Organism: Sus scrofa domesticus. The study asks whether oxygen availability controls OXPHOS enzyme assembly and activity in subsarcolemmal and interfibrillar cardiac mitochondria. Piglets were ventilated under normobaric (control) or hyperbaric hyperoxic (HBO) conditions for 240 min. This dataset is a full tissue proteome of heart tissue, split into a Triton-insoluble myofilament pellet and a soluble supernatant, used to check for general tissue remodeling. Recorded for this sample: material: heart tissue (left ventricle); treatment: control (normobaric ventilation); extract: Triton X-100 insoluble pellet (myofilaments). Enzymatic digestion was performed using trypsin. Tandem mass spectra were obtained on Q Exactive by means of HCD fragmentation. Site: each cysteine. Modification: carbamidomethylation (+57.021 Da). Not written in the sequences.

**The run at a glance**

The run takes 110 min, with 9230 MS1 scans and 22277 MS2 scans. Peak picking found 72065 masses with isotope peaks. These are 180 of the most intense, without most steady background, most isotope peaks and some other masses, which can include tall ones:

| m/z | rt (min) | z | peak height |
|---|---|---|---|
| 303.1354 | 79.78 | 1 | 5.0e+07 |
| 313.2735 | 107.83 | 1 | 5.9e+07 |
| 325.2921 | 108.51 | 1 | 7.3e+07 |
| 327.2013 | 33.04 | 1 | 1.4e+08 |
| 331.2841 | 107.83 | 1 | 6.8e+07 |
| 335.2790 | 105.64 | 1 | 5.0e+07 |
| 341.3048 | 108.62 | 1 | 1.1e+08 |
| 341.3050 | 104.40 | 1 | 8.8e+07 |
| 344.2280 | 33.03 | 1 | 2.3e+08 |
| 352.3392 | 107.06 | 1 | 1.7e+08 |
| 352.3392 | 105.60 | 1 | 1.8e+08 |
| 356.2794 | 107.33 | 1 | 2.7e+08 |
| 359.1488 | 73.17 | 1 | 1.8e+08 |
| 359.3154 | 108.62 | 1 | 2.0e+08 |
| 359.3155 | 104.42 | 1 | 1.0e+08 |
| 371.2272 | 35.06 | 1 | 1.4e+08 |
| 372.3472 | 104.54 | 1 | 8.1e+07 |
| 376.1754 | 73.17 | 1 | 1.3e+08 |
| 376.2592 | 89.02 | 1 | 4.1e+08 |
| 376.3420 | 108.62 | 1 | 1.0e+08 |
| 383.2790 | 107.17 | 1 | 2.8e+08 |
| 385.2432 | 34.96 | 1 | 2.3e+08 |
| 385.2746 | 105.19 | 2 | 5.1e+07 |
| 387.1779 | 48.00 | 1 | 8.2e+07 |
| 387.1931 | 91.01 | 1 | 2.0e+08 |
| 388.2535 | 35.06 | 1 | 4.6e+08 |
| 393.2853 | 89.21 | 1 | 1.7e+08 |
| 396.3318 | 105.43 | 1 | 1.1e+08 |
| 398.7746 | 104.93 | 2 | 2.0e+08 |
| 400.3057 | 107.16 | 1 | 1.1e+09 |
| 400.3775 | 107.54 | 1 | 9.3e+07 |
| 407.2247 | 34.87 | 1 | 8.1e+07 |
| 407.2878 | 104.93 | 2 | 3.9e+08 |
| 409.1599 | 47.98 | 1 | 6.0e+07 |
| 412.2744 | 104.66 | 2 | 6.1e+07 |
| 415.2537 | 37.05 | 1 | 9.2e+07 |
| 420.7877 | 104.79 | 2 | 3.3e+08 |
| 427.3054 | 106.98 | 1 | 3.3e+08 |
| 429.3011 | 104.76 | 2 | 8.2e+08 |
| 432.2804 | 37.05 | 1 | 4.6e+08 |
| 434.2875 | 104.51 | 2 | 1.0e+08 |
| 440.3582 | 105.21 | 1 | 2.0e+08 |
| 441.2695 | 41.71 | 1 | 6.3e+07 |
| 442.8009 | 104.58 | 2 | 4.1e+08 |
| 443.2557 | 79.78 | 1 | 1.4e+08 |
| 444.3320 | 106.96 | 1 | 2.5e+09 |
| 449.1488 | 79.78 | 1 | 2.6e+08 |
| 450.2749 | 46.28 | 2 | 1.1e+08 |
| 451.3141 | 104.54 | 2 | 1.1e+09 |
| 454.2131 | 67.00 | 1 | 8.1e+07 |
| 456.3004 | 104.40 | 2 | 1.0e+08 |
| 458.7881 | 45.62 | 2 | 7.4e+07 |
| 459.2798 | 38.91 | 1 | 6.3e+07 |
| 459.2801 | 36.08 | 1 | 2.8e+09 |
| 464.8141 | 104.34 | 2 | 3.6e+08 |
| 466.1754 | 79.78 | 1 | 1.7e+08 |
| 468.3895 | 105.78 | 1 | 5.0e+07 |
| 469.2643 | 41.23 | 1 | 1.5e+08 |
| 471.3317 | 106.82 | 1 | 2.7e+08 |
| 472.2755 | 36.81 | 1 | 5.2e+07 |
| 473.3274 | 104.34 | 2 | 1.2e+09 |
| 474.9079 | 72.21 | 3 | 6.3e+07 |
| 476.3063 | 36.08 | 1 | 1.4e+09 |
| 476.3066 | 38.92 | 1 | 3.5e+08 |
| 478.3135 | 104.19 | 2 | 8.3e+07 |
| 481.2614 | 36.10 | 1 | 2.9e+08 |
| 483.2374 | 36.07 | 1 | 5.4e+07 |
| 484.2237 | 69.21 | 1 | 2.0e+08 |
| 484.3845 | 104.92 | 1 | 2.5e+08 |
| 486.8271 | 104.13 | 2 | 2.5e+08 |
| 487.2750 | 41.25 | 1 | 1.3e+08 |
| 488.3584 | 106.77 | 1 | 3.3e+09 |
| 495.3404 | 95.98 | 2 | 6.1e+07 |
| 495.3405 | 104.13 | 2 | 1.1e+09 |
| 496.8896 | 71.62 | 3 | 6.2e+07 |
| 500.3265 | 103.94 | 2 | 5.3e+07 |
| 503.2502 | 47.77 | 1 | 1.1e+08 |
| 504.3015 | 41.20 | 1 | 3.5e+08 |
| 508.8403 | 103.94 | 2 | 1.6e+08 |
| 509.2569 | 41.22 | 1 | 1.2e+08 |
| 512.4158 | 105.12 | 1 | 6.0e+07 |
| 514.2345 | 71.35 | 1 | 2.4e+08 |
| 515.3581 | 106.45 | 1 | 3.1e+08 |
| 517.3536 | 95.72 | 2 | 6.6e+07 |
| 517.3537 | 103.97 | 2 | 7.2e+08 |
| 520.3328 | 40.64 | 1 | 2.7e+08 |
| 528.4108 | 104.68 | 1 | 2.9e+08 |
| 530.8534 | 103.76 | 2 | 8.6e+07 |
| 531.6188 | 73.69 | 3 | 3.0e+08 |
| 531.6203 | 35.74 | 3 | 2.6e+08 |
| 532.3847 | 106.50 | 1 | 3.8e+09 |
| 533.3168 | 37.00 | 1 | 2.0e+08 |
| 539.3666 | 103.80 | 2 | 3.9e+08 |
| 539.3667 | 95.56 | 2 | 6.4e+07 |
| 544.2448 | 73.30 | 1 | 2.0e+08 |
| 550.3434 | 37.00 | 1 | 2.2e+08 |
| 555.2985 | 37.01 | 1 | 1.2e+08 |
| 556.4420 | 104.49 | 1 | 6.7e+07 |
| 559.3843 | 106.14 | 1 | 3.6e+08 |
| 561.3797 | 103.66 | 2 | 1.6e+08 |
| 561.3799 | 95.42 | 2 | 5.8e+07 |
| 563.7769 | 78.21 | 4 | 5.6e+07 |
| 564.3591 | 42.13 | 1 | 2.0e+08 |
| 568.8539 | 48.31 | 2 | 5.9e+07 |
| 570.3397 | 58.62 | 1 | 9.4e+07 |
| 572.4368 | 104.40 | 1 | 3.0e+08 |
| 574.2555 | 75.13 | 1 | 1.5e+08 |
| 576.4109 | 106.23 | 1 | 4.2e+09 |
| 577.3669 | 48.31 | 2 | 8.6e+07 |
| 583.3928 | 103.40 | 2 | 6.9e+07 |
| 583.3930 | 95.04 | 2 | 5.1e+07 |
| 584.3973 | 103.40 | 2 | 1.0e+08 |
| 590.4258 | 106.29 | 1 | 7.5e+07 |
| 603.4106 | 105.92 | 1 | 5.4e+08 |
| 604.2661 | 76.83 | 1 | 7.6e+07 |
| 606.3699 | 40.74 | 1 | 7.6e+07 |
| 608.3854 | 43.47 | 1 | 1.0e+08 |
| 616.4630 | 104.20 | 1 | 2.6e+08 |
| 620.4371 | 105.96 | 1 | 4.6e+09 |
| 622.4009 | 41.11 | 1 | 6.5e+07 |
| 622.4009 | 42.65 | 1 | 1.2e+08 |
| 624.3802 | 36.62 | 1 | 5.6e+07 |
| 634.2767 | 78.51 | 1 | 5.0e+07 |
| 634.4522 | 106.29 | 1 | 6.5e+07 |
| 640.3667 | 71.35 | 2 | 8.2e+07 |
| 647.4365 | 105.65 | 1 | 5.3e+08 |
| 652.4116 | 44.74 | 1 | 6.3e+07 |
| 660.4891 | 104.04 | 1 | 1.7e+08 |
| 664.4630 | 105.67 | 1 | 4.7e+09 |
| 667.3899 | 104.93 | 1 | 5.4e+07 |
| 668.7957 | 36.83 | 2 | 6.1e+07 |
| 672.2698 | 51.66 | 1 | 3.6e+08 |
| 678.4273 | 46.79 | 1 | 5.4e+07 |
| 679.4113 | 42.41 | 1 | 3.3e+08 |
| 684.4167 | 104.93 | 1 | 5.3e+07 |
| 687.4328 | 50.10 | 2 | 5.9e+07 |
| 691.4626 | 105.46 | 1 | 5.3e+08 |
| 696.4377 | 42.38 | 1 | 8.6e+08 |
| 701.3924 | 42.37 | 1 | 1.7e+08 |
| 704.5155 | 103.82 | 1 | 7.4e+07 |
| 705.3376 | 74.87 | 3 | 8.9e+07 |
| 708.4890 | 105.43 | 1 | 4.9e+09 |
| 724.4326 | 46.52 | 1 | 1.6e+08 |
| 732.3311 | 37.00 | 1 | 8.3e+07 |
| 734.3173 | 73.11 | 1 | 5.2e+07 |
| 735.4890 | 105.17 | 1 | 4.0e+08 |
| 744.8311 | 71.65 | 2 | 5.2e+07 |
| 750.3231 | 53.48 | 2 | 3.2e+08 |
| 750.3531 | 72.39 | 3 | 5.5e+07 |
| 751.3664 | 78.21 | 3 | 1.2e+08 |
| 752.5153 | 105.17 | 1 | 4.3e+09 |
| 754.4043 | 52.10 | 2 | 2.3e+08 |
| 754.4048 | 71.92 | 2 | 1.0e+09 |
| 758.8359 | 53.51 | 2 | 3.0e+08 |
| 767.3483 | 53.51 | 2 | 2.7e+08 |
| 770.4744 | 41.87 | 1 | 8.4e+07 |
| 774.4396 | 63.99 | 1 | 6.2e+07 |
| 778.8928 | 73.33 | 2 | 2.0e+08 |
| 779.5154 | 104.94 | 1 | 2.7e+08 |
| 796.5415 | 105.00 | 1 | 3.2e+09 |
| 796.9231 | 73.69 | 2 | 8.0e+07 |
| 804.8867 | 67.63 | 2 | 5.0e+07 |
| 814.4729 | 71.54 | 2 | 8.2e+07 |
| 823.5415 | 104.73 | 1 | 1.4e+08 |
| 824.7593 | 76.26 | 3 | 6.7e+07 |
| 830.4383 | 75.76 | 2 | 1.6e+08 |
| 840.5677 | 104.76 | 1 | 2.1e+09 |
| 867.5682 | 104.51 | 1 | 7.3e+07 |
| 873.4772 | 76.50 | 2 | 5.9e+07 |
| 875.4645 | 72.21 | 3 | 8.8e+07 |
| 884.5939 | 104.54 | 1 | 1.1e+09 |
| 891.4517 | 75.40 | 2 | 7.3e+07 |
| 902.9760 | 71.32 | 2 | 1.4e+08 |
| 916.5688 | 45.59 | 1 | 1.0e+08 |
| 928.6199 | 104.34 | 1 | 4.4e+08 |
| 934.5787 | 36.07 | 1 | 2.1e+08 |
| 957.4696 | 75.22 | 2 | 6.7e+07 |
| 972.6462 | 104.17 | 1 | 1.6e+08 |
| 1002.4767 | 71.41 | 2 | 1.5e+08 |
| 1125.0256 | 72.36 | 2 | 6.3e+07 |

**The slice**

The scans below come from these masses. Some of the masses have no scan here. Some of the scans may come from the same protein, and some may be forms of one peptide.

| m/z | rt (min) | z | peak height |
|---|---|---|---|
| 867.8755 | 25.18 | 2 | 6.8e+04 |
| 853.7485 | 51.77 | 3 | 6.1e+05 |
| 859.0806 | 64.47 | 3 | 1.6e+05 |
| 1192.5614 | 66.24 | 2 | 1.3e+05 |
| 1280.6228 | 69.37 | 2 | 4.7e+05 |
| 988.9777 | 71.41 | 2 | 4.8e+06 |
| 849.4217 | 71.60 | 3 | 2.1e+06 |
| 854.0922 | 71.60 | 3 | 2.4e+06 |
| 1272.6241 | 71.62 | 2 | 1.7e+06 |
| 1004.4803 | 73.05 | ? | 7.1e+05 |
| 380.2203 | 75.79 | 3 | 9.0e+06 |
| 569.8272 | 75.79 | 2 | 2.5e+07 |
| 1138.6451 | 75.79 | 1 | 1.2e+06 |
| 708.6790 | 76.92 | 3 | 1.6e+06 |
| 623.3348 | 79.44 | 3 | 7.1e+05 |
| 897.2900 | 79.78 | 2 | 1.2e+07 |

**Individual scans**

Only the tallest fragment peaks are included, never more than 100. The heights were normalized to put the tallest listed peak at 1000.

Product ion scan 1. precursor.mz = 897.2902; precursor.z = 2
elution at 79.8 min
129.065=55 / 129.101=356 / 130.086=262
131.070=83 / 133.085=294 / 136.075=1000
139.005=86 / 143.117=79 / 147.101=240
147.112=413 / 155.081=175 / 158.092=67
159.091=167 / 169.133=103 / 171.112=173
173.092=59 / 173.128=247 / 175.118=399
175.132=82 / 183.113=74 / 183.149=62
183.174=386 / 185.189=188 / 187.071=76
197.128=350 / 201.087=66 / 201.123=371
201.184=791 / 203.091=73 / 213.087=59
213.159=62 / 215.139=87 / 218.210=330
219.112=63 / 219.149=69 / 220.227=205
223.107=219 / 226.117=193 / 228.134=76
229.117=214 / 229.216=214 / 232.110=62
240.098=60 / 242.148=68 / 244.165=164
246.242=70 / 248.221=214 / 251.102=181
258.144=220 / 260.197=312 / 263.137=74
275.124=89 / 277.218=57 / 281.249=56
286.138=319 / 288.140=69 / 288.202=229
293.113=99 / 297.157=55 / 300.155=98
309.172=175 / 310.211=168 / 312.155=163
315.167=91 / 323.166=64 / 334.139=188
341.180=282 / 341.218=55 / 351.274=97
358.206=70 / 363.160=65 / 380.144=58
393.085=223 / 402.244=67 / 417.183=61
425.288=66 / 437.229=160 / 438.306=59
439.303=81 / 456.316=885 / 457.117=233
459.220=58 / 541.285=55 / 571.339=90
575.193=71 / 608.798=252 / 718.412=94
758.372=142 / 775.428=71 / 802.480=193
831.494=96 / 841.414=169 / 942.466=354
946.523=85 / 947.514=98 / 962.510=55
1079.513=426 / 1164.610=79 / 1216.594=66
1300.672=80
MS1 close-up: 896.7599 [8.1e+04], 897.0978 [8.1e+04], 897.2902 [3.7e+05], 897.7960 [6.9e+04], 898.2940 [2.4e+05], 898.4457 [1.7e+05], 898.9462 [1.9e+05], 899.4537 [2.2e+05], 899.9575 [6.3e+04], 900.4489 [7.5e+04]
Fragment annotation: no ion series assigned
Candidate peptides: not identified

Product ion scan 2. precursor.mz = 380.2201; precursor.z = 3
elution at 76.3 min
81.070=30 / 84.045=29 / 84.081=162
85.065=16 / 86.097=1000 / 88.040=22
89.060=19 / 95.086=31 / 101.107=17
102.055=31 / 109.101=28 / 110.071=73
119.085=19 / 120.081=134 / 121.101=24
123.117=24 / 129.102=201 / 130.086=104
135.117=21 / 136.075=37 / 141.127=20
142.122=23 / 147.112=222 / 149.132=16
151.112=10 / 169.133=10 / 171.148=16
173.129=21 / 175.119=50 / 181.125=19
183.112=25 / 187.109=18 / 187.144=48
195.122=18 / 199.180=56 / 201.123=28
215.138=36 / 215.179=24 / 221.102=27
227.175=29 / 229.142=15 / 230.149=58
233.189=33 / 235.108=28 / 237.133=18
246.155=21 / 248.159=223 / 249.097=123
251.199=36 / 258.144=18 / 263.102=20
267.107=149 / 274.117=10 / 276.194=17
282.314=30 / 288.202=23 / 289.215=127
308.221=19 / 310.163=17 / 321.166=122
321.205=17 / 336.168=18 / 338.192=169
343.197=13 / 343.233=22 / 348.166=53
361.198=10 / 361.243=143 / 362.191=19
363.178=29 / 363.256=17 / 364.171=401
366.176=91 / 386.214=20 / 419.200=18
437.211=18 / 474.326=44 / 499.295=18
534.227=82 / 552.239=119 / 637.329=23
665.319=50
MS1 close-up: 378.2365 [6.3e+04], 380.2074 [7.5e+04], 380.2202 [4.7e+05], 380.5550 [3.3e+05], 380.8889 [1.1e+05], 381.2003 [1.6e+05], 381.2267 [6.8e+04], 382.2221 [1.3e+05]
Fragment annotation:
147.11	y1 +K
248.16	y2 +T
361.24	y3 +L
181.13	y3 2+
474.33	y4 +L
267.11	b2 +EH
366.18	b3 +V
437.21	b4 +A
552.24	b5 +D
665.32	b6 +L
129.10	y1-H2O
130.09	y1-NH3
230.15	y2-H2O
343.23	y3-H2O
249.10	b2-H2O
348.17	b3-H2O
419.20	b4-H2O
534.23	b5-H2O
102.06	a1
637.33	a6
187.14	internal-LT-CO
199.18	internal-LL-CO
215.14	internal-LT
227.18	internal-LL
237.13	internal-HV
84.05	imm E-H2O
84.08	imm K-NH3
86.10	imm L/I
88.04	imm D
101.11	imm K
110.07	imm H
Candidate peptides:
- EHVADLLLTK - 99%
From: Orosomucoid 1 (ORM1, A0A8D1M5U1)

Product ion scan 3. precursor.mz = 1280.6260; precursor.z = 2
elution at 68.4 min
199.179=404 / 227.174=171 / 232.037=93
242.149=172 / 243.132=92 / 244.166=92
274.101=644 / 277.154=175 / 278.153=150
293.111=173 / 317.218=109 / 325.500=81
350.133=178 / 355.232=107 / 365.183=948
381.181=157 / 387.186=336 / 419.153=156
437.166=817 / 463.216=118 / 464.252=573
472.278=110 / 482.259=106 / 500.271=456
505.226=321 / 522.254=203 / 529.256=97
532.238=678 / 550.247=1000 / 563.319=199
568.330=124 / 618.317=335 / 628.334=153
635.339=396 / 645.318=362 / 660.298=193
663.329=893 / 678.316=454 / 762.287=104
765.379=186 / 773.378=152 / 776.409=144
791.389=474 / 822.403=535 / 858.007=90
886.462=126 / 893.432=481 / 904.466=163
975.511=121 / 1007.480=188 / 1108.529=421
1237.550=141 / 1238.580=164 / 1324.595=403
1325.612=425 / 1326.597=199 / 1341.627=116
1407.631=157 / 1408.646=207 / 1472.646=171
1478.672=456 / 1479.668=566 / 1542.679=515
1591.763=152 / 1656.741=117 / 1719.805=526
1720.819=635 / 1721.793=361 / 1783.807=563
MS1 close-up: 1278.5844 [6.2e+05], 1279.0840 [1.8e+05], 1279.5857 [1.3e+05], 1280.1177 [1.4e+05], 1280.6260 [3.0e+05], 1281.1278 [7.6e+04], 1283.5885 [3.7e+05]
Fragment annotation:
278.15	y2 +MK
365.18	y3 +S
464.25	y4 +V
563.32	y5 +V
765.38	y7 +SD
822.40	y8 +G
893.43	y9 +A
1007.48	y10 +N
1108.53	y11 +T
1237.55	y12 +E
1324.60	y13 +S
1542.68	y15 +AM(+15.99)
1783.81	y18 +GAL
227.17	b2 +LI
500.27	b5 +SGE
663.33	b6 +Y
776.41	b7 +I
904.47	b9 +GA
1407.63	y14-CH4SO
1478.67	y15-CH4SO
1591.76	y16-CH4SO
482.26	b5-H2O
645.32	b6-H2O
886.46	b9-H2O
1719.81	b17-H2O
1720.82	b17-NH3
199.18	a2
635.34	a6
242.15	internal-IGA
274.10	internal-SGE
277.15	internal-YI
293.11	internal-EY
350.13	internal-GEY
355.23	internal-IGAL
387.19	internal-ISGE
437.17	internal-SGEY
463.22	internal-GEYI
1408.65	y14-CH4SO isotope
1479.67	y15-CH4SO isotope
Candidate peptides:
- LISGEYIGALAM(+15.99)SETNAGSDVVSMK with an M+1 precursor - 99%
From: Isovaleryl-CoA dehydrogenase, mitochondrial (KNSTRN, A0A8D1RIZ9)

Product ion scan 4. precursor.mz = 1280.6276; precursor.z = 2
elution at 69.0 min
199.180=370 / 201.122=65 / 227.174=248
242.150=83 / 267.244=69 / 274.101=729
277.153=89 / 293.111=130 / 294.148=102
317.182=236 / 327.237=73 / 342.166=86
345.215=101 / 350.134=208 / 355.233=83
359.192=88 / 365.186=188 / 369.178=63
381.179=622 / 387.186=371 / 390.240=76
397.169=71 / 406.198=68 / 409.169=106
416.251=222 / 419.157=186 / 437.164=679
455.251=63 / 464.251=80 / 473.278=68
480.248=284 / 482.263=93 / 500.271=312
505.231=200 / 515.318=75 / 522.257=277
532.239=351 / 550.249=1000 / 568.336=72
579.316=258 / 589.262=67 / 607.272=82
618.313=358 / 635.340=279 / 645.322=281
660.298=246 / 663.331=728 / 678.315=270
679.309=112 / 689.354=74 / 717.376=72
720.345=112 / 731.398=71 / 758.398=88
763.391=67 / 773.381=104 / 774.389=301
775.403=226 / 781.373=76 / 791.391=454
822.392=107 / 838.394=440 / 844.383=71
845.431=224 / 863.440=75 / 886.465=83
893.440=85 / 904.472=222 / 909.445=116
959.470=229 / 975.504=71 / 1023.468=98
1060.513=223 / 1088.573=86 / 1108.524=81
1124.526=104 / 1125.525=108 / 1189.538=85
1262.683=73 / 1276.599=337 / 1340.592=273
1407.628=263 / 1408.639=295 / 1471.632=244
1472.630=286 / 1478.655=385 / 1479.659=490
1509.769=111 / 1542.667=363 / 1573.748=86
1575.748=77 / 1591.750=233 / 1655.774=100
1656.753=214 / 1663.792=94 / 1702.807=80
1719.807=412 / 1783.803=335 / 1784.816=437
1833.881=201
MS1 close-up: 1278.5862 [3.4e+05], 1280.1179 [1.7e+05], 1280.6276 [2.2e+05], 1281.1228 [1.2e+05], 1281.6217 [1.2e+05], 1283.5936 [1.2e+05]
Fragment annotation:
294.15	y2 +M(+15.99)K
381.18	y3 +S
480.25	y4 +V
579.32	y5 +V
781.37	y7 +SD
838.39	y8 +G
909.45	y9 +A
1023.47	y10 +N
1124.53	y11 +T
1340.59	y13 +SE
1471.63	y14 +M
1542.67	y15 +A
1655.77	y16 +L
1783.80	y18 +GA
227.17	b2 +LI
500.27	b5 +SGE
663.33	b6 +Y
904.47	b9 +IGA
317.18	y3-CH4SO
416.25	y4-CH4SO
515.32	y5-CH4SO
717.38	y7-CH4SO
845.43	y9-CH4SO
959.47	y10-CH4SO
1276.60	y13-CH4SO
1407.63	y14-CH4SO
1591.75	y16-CH4SO
1719.81	y18-CH4SO
482.26	b5-H2O
645.32	b6-H2O
758.40	b7-H2O
886.47	b9-H2O
199.18	a2
635.34	a6
242.15	internal-IGA
274.10	internal-SGE
350.13	internal-GEY
355.23	internal-IGAL
387.19	internal-ISGE
406.20	internal-EYI
419.16	internal-AMSE
437.16	internal-SGEY
1125.53	y11 isotope
1408.64	y14-CH4SO isotope
1472.63	y14 isotope
1784.82	y18 isotope
Candidate peptides:
- LISGEYIGALAMSETNAGSDVVSM(+15.99)K with an M+1 precursor - 99%
From: Isovaleryl-CoA dehydrogenase, mitochondrial (KNSTRN, A0A8D1RIZ9)

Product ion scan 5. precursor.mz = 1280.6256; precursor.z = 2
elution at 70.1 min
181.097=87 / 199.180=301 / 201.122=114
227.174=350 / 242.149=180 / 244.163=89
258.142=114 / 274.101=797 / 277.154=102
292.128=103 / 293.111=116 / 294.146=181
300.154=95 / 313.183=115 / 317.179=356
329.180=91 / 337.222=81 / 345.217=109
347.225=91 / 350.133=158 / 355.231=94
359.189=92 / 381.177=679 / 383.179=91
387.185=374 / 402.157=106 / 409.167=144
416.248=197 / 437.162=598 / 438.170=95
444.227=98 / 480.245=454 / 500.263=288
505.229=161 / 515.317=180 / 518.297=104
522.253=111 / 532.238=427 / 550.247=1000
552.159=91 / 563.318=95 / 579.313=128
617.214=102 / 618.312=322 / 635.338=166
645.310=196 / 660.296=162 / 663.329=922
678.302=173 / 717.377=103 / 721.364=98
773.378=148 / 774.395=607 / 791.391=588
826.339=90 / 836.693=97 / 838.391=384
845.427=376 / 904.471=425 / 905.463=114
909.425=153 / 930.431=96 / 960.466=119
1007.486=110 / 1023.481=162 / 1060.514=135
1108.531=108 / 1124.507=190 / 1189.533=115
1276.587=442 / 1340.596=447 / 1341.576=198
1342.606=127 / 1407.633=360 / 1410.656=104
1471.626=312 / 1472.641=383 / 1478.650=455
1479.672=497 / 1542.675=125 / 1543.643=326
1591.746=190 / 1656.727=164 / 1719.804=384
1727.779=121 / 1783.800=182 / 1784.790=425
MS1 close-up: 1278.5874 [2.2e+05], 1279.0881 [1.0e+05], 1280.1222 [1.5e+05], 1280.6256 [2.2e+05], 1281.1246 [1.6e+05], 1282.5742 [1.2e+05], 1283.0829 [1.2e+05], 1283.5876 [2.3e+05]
Fragment annotation:
294.15	y2 +M(+15.99)K
381.18	y3 +S
480.25	y4 +V
579.31	y5 +V
838.39	y8 +GSD
909.43	y9 +A
1023.48	y10 +N
1124.51	y11 +T
1340.60	y13 +SE
1471.63	y14 +M
1542.68	y15 +A
1783.80	y18 +GAL
227.17	b2 +LI
500.26	b5 +SGE
663.33	b6 +Y
904.47	b9 +IGA
317.18	y3-CH4SO
416.25	y4-CH4SO
515.32	y5-CH4SO
774.40	y8-CH4SO
845.43	y9-CH4SO
1060.51	y11-CH4SO
1276.59	y13-CH4SO
1407.63	y14-CH4SO
1591.75	y16-CH4SO
1719.80	y18-CH4SO
645.31	b6-H2O
199.18	a2
635.34	a6
242.15	internal-IGA
258.14	internal-ISG
274.10	internal-SGE
313.18	internal-GALA
350.13	internal-GEY
355.23	internal-IGAL
387.19	internal-ISGE
437.16	internal-SGEY
1472.64	y14 isotope
1784.79	y18 isotope
Candidate peptides:
- LISGEYIGALAMSETNAGSDVVSM(+15.99)K with an M+1 precursor - 99%
From: Isovaleryl-CoA dehydrogenase, mitochondrial (KNSTRN, A0A8D1RIZ9)

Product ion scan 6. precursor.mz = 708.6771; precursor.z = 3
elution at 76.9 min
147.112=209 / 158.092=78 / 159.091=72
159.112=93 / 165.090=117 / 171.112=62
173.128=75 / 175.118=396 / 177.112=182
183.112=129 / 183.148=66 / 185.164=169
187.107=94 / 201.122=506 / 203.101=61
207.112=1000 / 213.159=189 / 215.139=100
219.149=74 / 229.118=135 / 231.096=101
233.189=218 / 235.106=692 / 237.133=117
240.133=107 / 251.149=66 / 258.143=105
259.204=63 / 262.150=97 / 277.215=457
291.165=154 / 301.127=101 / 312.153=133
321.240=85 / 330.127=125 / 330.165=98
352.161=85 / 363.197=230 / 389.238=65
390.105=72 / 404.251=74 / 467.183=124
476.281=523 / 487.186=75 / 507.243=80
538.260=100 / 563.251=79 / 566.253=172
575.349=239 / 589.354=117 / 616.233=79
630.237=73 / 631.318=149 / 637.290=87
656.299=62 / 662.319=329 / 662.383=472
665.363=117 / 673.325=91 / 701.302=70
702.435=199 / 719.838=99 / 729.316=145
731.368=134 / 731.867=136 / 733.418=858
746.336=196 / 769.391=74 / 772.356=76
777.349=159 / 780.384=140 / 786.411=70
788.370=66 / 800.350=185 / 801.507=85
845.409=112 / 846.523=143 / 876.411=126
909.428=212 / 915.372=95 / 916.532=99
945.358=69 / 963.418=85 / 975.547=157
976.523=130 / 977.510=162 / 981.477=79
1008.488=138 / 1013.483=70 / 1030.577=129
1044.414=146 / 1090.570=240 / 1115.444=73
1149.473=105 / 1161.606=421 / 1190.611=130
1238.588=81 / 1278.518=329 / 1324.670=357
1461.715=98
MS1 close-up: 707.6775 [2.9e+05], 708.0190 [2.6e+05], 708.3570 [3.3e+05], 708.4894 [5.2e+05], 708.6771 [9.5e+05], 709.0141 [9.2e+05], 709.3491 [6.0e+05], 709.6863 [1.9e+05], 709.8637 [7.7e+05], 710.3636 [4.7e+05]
Fragment annotation:
175.12	y1 +R
262.15	y2 +S
363.20	y3 +T
476.28	y4 +L
575.35	y5 +V
662.38	y6 +S
733.42	y7 +A
975.55	y9 +EI
1090.57	y10 +D
1161.61	y11 +A
1324.67	y12 +Y
1461.72	y13 +H
731.37	y13 2+
235.11	b2 +YA
800.35	b7
963.42	b8 +Y
1149.47	b10 +AD
1278.52	b11 +E
158.09	y1-NH3
207.11	a2
772.36	a7
159.11	internal-SV-CO
171.11	internal-AV
185.16	internal-VL-CO
187.11	internal-SV
213.16	internal-VL
215.14	internal-LT
237.13	internal-VH
240.13	internal-ASV-H2O
258.14	internal-ASV
301.13	internal-HY
330.13	internal-VDD
352.16	internal-DVH
467.18	internal-DDVH
731.87	y13 2+ isotope
Candidate peptides:
- YAVDDVHYADEIASVLTSR - 99%
From: Xaa-Pro dipeptidase (PEPD, A0A8D0NEP1)

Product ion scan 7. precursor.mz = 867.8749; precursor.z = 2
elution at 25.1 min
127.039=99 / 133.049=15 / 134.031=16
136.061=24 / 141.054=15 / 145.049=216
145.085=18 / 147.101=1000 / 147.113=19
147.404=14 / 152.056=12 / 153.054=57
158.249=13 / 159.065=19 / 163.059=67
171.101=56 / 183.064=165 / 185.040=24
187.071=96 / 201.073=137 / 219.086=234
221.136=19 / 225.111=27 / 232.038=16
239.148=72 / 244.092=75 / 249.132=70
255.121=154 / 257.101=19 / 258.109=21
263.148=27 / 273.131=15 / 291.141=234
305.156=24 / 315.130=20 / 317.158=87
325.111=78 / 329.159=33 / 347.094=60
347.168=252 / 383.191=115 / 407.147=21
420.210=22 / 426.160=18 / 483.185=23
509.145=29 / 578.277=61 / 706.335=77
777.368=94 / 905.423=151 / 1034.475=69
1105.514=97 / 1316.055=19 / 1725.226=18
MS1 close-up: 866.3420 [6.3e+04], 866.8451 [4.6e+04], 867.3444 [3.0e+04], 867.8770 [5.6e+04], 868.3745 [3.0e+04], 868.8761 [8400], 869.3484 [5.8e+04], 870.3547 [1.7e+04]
Fragment annotation:
147.11	y1 +K
420.21	y4 +EGS
578.28	y6 +SA
706.34	y8 +GA
777.37	y9 +A
905.42	y11 +GA
1034.48	y12 +E
1105.51	y13 +A
258.11	b3 +EAG
426.16	b5-H2O
483.19	b6-H2O
Candidate peptides:
- EAGEGGEAEGAAGASAEGSK - 90%
From: Myristoylated alanine-rich C-kinase substrate (MARCKS, A0A4X1V961)

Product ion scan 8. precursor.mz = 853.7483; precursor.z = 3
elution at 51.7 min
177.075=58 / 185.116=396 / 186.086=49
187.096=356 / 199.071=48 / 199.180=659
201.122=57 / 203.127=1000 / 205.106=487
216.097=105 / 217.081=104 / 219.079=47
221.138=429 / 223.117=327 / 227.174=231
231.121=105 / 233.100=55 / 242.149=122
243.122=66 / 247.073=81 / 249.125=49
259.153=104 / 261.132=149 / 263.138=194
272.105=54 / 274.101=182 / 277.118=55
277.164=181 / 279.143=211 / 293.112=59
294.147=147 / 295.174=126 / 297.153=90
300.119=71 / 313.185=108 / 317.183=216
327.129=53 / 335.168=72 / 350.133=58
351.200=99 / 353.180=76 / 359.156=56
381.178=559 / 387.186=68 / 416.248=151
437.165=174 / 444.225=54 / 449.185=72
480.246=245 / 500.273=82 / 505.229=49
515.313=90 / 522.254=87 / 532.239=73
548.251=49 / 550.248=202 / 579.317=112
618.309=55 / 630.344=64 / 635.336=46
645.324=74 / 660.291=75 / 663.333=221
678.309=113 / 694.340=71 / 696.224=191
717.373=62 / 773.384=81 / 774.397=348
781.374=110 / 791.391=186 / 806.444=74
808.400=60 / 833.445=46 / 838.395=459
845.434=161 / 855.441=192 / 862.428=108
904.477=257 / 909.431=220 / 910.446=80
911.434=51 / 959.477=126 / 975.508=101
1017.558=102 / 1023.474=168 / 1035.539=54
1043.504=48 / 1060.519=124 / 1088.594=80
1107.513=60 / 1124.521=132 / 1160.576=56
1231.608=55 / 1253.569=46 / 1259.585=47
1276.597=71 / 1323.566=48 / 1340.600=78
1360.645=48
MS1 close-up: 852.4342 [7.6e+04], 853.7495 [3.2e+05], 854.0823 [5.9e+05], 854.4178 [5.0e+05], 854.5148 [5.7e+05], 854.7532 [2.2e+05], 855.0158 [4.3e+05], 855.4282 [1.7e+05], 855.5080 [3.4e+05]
Fragment annotation:
294.15	y2 +M(+15.99)K
381.18	y3 +S
480.25	y4 +V
579.32	y5 +V
694.34	y6 +D
781.37	y7 +S
838.40	y8 +G
909.43	y9 +A
1023.47	y10 +N
1124.52	y11 +T
1253.57	y12 +E
1340.60	y13 +S
227.17	b2 +LI
500.27	b5 +SGE
663.33	b6 +Y
833.45	b8 +IG
904.48	b9 +A
1017.56	b10 +L
1088.59	b11 +A
277.12	y2-NH3
317.18	y3-CH4SO
416.25	y4-CH4SO
515.31	y5-CH4SO
630.34	y6-CH4SO
717.37	y7-CH4SO
774.40	y8-CH4SO
845.43	y9-CH4SO
959.48	y10-CH4SO
1060.52	y11-CH4SO
1276.60	y13-CH4SO
1323.57	y13-NH3
645.32	b6-H2O
199.18	a2
635.34	a6
216.10	internal-AGS
242.15	internal-IGA
274.10	internal-SGE
313.19	internal-GALA
350.13	internal-GEY
359.16	internal-GSDV
387.19	internal-ISGE
437.17	internal-SGEY
Candidate peptides:
- LISGEYIGALAMSETNAGSDVVSM(+15.99)K - 99%
From: Isovaleryl-CoA dehydrogenase, mitochondrial (KNSTRN, A0A8D1RIZ9)

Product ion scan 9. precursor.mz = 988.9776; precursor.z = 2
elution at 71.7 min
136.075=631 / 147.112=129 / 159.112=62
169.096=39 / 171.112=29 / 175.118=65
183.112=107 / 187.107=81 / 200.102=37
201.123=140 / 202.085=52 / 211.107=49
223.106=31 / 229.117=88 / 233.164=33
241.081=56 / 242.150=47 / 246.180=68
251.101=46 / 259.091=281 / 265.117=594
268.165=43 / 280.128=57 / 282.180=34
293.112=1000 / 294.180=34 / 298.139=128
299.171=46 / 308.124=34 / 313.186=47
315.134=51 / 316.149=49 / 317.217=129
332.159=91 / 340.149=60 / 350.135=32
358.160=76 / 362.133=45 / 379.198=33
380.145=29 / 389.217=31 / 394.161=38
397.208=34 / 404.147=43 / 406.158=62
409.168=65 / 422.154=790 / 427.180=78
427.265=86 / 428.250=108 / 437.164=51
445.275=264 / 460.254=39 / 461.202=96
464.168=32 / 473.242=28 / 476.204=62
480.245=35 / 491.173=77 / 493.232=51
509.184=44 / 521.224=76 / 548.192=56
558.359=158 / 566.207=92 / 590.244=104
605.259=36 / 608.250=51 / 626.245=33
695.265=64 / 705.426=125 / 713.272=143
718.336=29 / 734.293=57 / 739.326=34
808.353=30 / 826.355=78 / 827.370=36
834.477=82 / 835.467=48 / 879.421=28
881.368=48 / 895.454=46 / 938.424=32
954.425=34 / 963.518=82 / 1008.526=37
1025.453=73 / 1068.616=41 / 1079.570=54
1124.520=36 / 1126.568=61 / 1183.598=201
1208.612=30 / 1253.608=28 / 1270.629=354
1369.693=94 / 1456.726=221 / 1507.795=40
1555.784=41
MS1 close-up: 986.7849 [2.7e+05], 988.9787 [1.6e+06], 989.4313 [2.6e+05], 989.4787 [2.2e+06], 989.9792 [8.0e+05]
Fragment annotation:
147.11	y1 +K
246.18	y2 +V
317.22	y3 +A
445.28	y4 +Q
558.36	y5 +I
705.43	y6 +F
834.48	y7 +E
963.52	y8 +E
1126.57	y9 +Y
1183.60	y10 +G
1270.63	y11 +S
1369.69	y12 +V
1456.73	y13 +S
1555.78	y14 +V
293.11	b2 +YE
422.15	b3 +E
521.22	b4 +V
608.25	b5 +S
427.27	y4-H2O
428.25	y4-NH3
1253.61	y11-NH3
404.15	b3-H2O
590.24	b5-H2O
265.12	a2
394.16	a3
159.11	internal-VS-CO
169.10	internal-VS-H2O
171.11	internal-AV
187.11	internal-VS
200.10	internal-QA
201.12	internal-EV-CO
211.11	internal-EV-H2O
229.12	internal-EV
241.08	internal-EE-H2O
242.15	internal-IQ
259.09	internal-EE
298.14	internal-EVS-H2O
299.17	internal-QAV
308.12	internal-SGY
313.19	internal-IQA
316.15	internal-EVS
340.15	internal-EEV-H2O
350.14	internal-GYE
358.16	internal-EEV
389.22	internal-FIQ
406.16	internal-EEF
437.16	internal-SGYE
460.25	internal-FIQA
136.08	imm Y
Candidate peptides:
- YEEVSVSGYEEFIQAVK - 99%
From: Thioredoxin domain-containing protein 17 (A0A8D1ET61)

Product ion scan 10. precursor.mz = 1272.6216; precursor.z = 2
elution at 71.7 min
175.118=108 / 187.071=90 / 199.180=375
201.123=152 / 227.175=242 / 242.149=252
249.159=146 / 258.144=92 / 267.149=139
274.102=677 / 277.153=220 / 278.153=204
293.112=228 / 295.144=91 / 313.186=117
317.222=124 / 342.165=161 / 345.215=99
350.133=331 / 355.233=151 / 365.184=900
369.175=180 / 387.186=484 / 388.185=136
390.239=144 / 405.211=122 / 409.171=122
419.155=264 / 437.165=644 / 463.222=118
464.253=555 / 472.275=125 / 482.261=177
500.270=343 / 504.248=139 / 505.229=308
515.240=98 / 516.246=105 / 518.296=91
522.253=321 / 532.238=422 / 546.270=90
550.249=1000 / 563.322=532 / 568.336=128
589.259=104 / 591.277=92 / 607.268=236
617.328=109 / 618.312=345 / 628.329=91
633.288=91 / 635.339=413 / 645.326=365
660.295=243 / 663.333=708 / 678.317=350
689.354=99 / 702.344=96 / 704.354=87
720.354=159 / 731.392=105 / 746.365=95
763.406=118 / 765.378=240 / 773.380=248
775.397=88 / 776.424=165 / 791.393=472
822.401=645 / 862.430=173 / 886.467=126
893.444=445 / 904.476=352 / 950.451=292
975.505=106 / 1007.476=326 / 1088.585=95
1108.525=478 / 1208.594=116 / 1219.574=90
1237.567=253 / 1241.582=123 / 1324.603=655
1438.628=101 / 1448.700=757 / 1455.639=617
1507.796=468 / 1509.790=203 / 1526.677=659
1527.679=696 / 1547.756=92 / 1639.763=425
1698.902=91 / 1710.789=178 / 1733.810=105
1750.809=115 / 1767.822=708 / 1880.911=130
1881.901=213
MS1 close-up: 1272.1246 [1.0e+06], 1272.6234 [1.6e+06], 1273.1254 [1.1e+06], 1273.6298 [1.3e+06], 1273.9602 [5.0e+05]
Fragment annotation:
278.15	y2 +MK
365.18	y3 +S
464.25	y4 +V
563.32	y5 +V
765.38	y7 +SD
822.40	y8 +G
893.44	y9 +A
1007.48	y10 +N
1108.53	y11 +T
1237.57	y12 +E
1324.60	y13 +S
1455.64	y14 +M
1526.68	y15 +A
1639.76	y16 +L
1710.79	y17 +A
1767.82	y18 +G
1880.91	y19 +I
227.18	b2 +LI
500.27	b5 +SGE
663.33	b6 +Y
776.42	b7 +I
904.48	b9 +GA
1438.63	y14-NH3
1750.81	y18-NH3
482.26	b5-H2O
645.33	b6-H2O
886.47	b9-H2O
199.18	a2
472.28	a5
635.34	a6
187.07	internal-GE
201.12	internal-IS
242.15	internal-IGA
249.16	internal-YI-CO
258.14	internal-ISG
274.10	internal-SGE
277.15	internal-YI
293.11	internal-EY
313.19	internal-GALA
350.13	internal-GEY
355.23	internal-IGAL
387.19	internal-ISGE
405.21	internal-YIGA
419.16	internal-AMSE
437.17	internal-SGEY
1527.68	y15 isotope
1881.90	y19 isotope
Candidate peptides:
- LISGEYIGALAMSETNAGSDVVSMK with an M+1 precursor - 99%
From: Isovaleryl-CoA dehydrogenase, mitochondrial (KNSTRN, A0A8D1RIZ9)

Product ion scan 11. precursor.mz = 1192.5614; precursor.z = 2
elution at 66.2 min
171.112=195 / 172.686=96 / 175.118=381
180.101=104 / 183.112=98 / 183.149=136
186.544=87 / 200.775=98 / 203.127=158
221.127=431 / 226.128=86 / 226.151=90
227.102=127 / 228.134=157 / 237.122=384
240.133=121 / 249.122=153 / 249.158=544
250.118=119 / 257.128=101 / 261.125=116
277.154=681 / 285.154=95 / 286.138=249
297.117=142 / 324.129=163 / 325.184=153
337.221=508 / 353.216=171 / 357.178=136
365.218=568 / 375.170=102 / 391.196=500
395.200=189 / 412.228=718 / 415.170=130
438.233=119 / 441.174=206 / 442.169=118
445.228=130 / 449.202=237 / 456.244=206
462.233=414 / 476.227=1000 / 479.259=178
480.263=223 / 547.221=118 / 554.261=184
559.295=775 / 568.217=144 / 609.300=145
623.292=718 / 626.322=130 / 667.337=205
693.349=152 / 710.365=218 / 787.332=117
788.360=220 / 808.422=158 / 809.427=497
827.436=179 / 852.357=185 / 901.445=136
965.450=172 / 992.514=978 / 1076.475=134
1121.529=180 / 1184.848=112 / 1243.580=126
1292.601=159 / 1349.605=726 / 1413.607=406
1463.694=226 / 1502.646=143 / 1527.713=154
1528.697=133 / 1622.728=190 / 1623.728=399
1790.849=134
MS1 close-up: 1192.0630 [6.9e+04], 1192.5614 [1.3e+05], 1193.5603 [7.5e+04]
Fragment annotation:
175.12	y1 +R
476.23	y4 +PM(+15.99)G
623.29	y5 +F
852.36	y7 +ND
965.45	y8 +I
1413.61	y13
171.11	b2 +VA
456.24	b5 +LDG
412.23	y4-CH4SO
559.30	y5-CH4SO
788.36	y7-CH4SO
901.45	y8-CH4SO
1121.53	y10-CH4SO
1292.60	y12-CH4SO
1622.73	y15-CH4SO
438.23	b5-H2O
1623.73	y15-CH4SO isotope
Candidate peptides:
- VALDGIQCLGGNGYINDFPM(+15.99)GR with an M+1 precursor - 80%
- VALDGIQCLGGNGYINDFP(+15.99)MGR with an M+1 precursor - 10%
The site of the modification is ambiguous.
From: Isovaleryl-CoA dehydrogenase, mitochondrial (KNSTRN, A0A8D1RIZ9)

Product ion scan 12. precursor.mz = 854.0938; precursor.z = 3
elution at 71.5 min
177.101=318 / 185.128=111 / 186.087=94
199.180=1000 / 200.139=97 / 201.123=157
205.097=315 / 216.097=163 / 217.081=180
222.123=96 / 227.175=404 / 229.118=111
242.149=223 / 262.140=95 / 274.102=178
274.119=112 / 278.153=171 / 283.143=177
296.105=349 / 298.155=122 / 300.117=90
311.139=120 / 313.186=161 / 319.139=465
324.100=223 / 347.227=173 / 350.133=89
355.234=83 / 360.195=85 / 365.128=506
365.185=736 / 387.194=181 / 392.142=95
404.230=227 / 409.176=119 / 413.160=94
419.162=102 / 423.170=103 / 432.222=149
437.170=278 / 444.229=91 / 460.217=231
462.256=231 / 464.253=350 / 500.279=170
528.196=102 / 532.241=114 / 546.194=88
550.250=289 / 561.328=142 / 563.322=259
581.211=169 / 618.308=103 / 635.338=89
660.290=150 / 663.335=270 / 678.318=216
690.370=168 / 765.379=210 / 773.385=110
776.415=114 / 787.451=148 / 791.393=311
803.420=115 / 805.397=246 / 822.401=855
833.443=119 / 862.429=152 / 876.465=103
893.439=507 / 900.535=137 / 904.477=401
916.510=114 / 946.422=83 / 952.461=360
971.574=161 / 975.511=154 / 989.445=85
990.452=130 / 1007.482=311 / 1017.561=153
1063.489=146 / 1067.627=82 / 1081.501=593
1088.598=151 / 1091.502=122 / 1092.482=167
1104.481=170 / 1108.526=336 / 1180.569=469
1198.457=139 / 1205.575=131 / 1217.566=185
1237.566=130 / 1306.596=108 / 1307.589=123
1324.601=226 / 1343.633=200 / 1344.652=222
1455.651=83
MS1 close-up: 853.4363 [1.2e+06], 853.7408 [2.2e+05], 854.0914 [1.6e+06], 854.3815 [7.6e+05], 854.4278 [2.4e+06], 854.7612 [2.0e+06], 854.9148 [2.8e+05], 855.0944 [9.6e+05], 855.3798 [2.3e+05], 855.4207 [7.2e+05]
Fragment annotation:
278.15	y2 +MK
365.19	y3 +S
464.25	y4 +V
563.32	y5 +V
765.38	y7 +SD
822.40	y8 +G
893.44	y9 +A
1007.48	y10 +N
1108.53	y11 +T
1237.57	y12 +E
1324.60	y13 +S
227.18	b2 +LI
663.34	b6
776.42	b7 +I
833.44	b8 +G
904.48	b9 +A
1017.56	b10 +L
1088.60	b11 +A
990.45	y10-NH3
1091.50	y11-NH3
1306.60	y13-H2O
1307.59	y13-NH3
199.18	a2
635.34	a6
216.10	internal-AGS
242.15	internal-IGA
274.10	internal-SGE
313.19	internal-GALA
350.13	internal-GEY
355.23	internal-IGAL
Candidate peptides:
- LISGEYIGALAM(+15.99)SETNAGSDVVSMK with an M+1 precursor - 90%
From: Isovaleryl-CoA dehydrogenase, mitochondrial (KNSTRN, A0A8D1RIZ9)

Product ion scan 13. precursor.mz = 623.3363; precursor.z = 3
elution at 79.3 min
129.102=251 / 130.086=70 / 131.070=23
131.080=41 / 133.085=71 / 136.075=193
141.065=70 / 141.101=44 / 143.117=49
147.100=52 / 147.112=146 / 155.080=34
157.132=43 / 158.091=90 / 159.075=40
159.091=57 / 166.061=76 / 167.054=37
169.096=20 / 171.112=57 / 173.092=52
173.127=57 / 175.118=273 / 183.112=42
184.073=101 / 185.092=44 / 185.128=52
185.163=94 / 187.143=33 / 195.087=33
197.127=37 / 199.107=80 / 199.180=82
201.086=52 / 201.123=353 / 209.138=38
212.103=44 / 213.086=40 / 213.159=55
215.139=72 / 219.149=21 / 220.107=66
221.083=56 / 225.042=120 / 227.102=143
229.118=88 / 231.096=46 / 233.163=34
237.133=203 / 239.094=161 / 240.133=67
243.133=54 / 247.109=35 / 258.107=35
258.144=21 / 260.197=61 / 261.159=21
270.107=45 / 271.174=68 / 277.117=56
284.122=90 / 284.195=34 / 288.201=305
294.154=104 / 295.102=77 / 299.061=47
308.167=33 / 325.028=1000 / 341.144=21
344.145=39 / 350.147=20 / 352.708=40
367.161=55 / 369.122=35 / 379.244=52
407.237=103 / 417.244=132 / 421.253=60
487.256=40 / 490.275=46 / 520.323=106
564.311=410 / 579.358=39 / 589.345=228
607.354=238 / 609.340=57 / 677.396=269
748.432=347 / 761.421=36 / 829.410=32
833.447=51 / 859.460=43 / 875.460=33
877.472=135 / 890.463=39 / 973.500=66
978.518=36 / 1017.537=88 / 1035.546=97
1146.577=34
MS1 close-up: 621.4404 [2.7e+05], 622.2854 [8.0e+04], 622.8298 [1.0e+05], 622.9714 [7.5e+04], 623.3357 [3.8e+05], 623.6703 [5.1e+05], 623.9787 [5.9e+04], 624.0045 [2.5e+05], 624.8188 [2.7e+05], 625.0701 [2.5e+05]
Fragment annotation:
175.12	y1 +R
288.20	y2 +L
417.24	y3 +E
564.31	y4 +F
677.40	y5 +L
748.43	y6 +A
877.47	y7 +E
978.52	y8 +T
1035.55	y9 +G
237.13	b2 +VH
294.15	b3 +G
407.24	b4 +L
520.32	b5 +L
607.35	b6 +S
352.71	b7 2+ +P
833.45	b8 +E
890.46	b9 +G
158.09	y1-NH3
271.17	y2-NH3
859.46	y7-H2O
1017.54	y9-H2O
1146.58	y10-H2O
589.35	b6-H2O
973.50	b10-H2O
487.26	b10-H2O 2+
209.14	a2
379.24	a4
579.36	a6
284.12	internal-PEG
284.20	internal-GLL
308.17	internal-HGL
421.25	internal-HGLL
Candidate peptides:
- VHGLLSPEGTEALFELR - 99%
From: Alpha-1-B glycoprotein (A0A8D1N1G2)

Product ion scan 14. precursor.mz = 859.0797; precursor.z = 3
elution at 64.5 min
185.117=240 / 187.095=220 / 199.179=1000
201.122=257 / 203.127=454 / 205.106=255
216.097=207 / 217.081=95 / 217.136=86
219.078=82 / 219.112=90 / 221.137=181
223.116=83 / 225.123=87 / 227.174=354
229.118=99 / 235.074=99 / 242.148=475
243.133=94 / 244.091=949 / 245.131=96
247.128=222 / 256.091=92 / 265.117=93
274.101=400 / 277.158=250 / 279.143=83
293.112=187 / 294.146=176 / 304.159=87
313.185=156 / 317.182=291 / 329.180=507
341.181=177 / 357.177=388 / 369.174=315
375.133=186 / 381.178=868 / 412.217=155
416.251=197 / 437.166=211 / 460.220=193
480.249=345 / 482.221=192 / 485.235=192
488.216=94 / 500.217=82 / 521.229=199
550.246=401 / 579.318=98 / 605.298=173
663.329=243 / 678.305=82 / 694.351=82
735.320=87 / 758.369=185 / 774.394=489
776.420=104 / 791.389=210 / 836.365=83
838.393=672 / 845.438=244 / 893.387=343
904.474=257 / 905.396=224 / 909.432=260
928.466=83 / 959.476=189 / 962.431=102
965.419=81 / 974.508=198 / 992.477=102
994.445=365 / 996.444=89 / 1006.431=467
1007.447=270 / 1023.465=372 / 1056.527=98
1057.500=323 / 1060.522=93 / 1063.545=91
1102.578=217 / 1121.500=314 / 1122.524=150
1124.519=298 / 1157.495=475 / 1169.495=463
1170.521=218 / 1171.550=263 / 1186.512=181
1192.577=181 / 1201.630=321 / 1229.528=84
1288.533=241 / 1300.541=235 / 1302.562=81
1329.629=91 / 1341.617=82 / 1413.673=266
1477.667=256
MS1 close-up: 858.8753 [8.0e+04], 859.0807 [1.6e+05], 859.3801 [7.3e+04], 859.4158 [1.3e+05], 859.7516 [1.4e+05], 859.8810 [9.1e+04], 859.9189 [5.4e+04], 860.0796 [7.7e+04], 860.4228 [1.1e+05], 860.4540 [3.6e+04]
Against scan 8, this peptide measures about 15.99 Da heavier. Recurring here: that scan's y3, y4, y5, y6, y8, y9, y10 and y11.
Fragment annotation:
294.15	y2 +M(+15.99)K
381.18	y3 +S
480.25	y4 +V
579.32	y5 +V
694.35	y6 +D
838.39	y8 +GS
909.43	y9 +A
1023.47	y10 +N
1124.52	y11 +T
836.37	y16 2+
227.17	b2 +LI
663.33	b6
776.42	b7 +I
904.47	b9 +GA
317.18	y3-CH4SO
416.25	y4-CH4SO
774.39	y8-CH4SO
959.48	y10-CH4SO
1006.43	y10-NH3
1060.52	y11-CH4SO
735.32	y14-H2O 2+
1122.52	y22-H2O 2+
199.18	a2
216.10	internal-AGS
242.15	internal-IGA
256.09	internal-SGE-H2O
274.10	internal-SGE
313.19	internal-GALA
437.17	internal-SGEY
Candidate peptides:
- LISGEYIGALAM(+15.99)SETNAGSDVVSM(+15.99)K - 99%
From: Isovaleryl-CoA dehydrogenase, mitochondrial (KNSTRN, A0A8D1RIZ9)

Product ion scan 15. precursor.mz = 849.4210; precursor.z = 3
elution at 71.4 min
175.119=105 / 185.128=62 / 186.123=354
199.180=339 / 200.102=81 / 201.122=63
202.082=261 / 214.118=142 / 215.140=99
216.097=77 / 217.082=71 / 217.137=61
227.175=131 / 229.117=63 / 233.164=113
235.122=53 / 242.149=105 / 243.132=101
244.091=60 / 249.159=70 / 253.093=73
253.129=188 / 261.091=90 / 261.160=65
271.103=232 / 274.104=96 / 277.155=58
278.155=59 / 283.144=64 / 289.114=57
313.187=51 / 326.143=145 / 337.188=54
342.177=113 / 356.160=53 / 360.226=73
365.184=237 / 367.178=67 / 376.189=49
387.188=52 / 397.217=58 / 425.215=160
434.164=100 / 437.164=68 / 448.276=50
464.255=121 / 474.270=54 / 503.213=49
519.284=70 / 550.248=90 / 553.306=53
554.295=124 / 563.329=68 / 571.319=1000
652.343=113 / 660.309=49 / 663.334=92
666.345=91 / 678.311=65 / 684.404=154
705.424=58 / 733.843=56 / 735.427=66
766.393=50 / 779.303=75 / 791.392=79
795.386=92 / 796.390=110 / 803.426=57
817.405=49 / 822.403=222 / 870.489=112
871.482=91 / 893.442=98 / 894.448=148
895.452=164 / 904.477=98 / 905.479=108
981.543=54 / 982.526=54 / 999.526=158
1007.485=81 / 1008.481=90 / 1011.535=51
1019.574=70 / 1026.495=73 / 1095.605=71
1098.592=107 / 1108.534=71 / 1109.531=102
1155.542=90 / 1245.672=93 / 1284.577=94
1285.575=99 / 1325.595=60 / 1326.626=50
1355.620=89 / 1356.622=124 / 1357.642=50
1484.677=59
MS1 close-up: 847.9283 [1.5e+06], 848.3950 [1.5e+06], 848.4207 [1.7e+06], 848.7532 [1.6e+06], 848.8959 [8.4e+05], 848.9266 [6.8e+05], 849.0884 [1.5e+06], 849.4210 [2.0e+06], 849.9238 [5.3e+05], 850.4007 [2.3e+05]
Fragment annotation:
278.16	y2 +MK
365.18	y3 +S
464.26	y4 +V
563.33	y5 +V
822.40	y8 +GSD
893.44	y9 +A
1007.49	y10 +N
1108.53	y11 +T
227.18	b2 +LI
663.33	b6
904.48	b9 +IGA
199.18	a2
894.45	y9 isotope
895.45	y9 2nd isotope
905.48	b9 isotope
1008.48	y10 isotope
1109.53	y11 isotope
Candidate peptides:
- LISGEYIGALAMSETNAGSDVVSMK with an M+3 precursor - 90%
From: Isovaleryl-CoA dehydrogenase, mitochondrial (KNSTRN, A0A8D1RIZ9)

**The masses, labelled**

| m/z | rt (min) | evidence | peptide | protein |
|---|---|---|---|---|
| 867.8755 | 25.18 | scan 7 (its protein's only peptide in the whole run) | EAGEGGEAEGAAGASAEGSK | MARCKS (rests on one peptide) |
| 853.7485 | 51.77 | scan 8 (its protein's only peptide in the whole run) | LISGEYIGALAMSETNAGSDVVSM(+15.99)K | KNSTRN (rests on one peptide) |
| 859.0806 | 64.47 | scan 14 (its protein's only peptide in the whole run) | LISGEYIGALAM(+15.99)SETNAGSDVVSM(+15.99)K | KNSTRN (rests on one peptide) |
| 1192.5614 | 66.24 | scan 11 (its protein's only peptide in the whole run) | VALDGIQCLGGNGYINDFPM(+15.99)GR with an M+1 precursor (site uncertain) | KNSTRN (rests on one peptide) |
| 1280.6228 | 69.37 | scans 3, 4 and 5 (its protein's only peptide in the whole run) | LISGEYIGALAMSETNAGSDVVSM(+15.99)K with an M+1 precursor | KNSTRN (rests on one peptide) |
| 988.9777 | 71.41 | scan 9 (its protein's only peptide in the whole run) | YEEVSVSGYEEFIQAVK | Thioredoxin domain-containing protein 17 (A0A8D1ET61) (rests on one peptide) |
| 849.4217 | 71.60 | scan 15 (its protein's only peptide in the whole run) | LISGEYIGALAMSETNAGSDVVSMK with an M+3 precursor | KNSTRN (rests on one peptide) |
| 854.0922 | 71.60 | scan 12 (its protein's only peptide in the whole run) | LISGEYIGALAM(+15.99)SETNAGSDVVSMK with an M+1 precursor | KNSTRN (rests on one peptide) |
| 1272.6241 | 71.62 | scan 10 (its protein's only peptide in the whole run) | LISGEYIGALAMSETNAGSDVVSMK with an M+1 precursor | KNSTRN (rests on one peptide) |
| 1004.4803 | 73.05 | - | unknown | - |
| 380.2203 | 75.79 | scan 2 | EHVADLLLTK | ORM1 |
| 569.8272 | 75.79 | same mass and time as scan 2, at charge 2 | EHVADLLLTK | ORM1 |
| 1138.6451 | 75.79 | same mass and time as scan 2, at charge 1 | EHVADLLLTK | ORM1 |
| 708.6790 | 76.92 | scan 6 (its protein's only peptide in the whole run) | YAVDDVHYADEIASVLTSR | PEPD (rests on one peptide) |
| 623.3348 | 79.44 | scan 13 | VHGLLSPEGTEALFELR | Alpha-1-B glycoprotein (A0A8D1N1G2) |
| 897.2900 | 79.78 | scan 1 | unknown | - |

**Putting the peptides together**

- Scans 3, 4, 5, 8, 10, 11, 12, 14 and 15: 2 peptides of Isovaleryl-CoA dehydrogenase, mitochondrial (KNSTRN, A0A8D1RIZ9). These scans cover residues 298-322 and 516-537 of its 568 residues.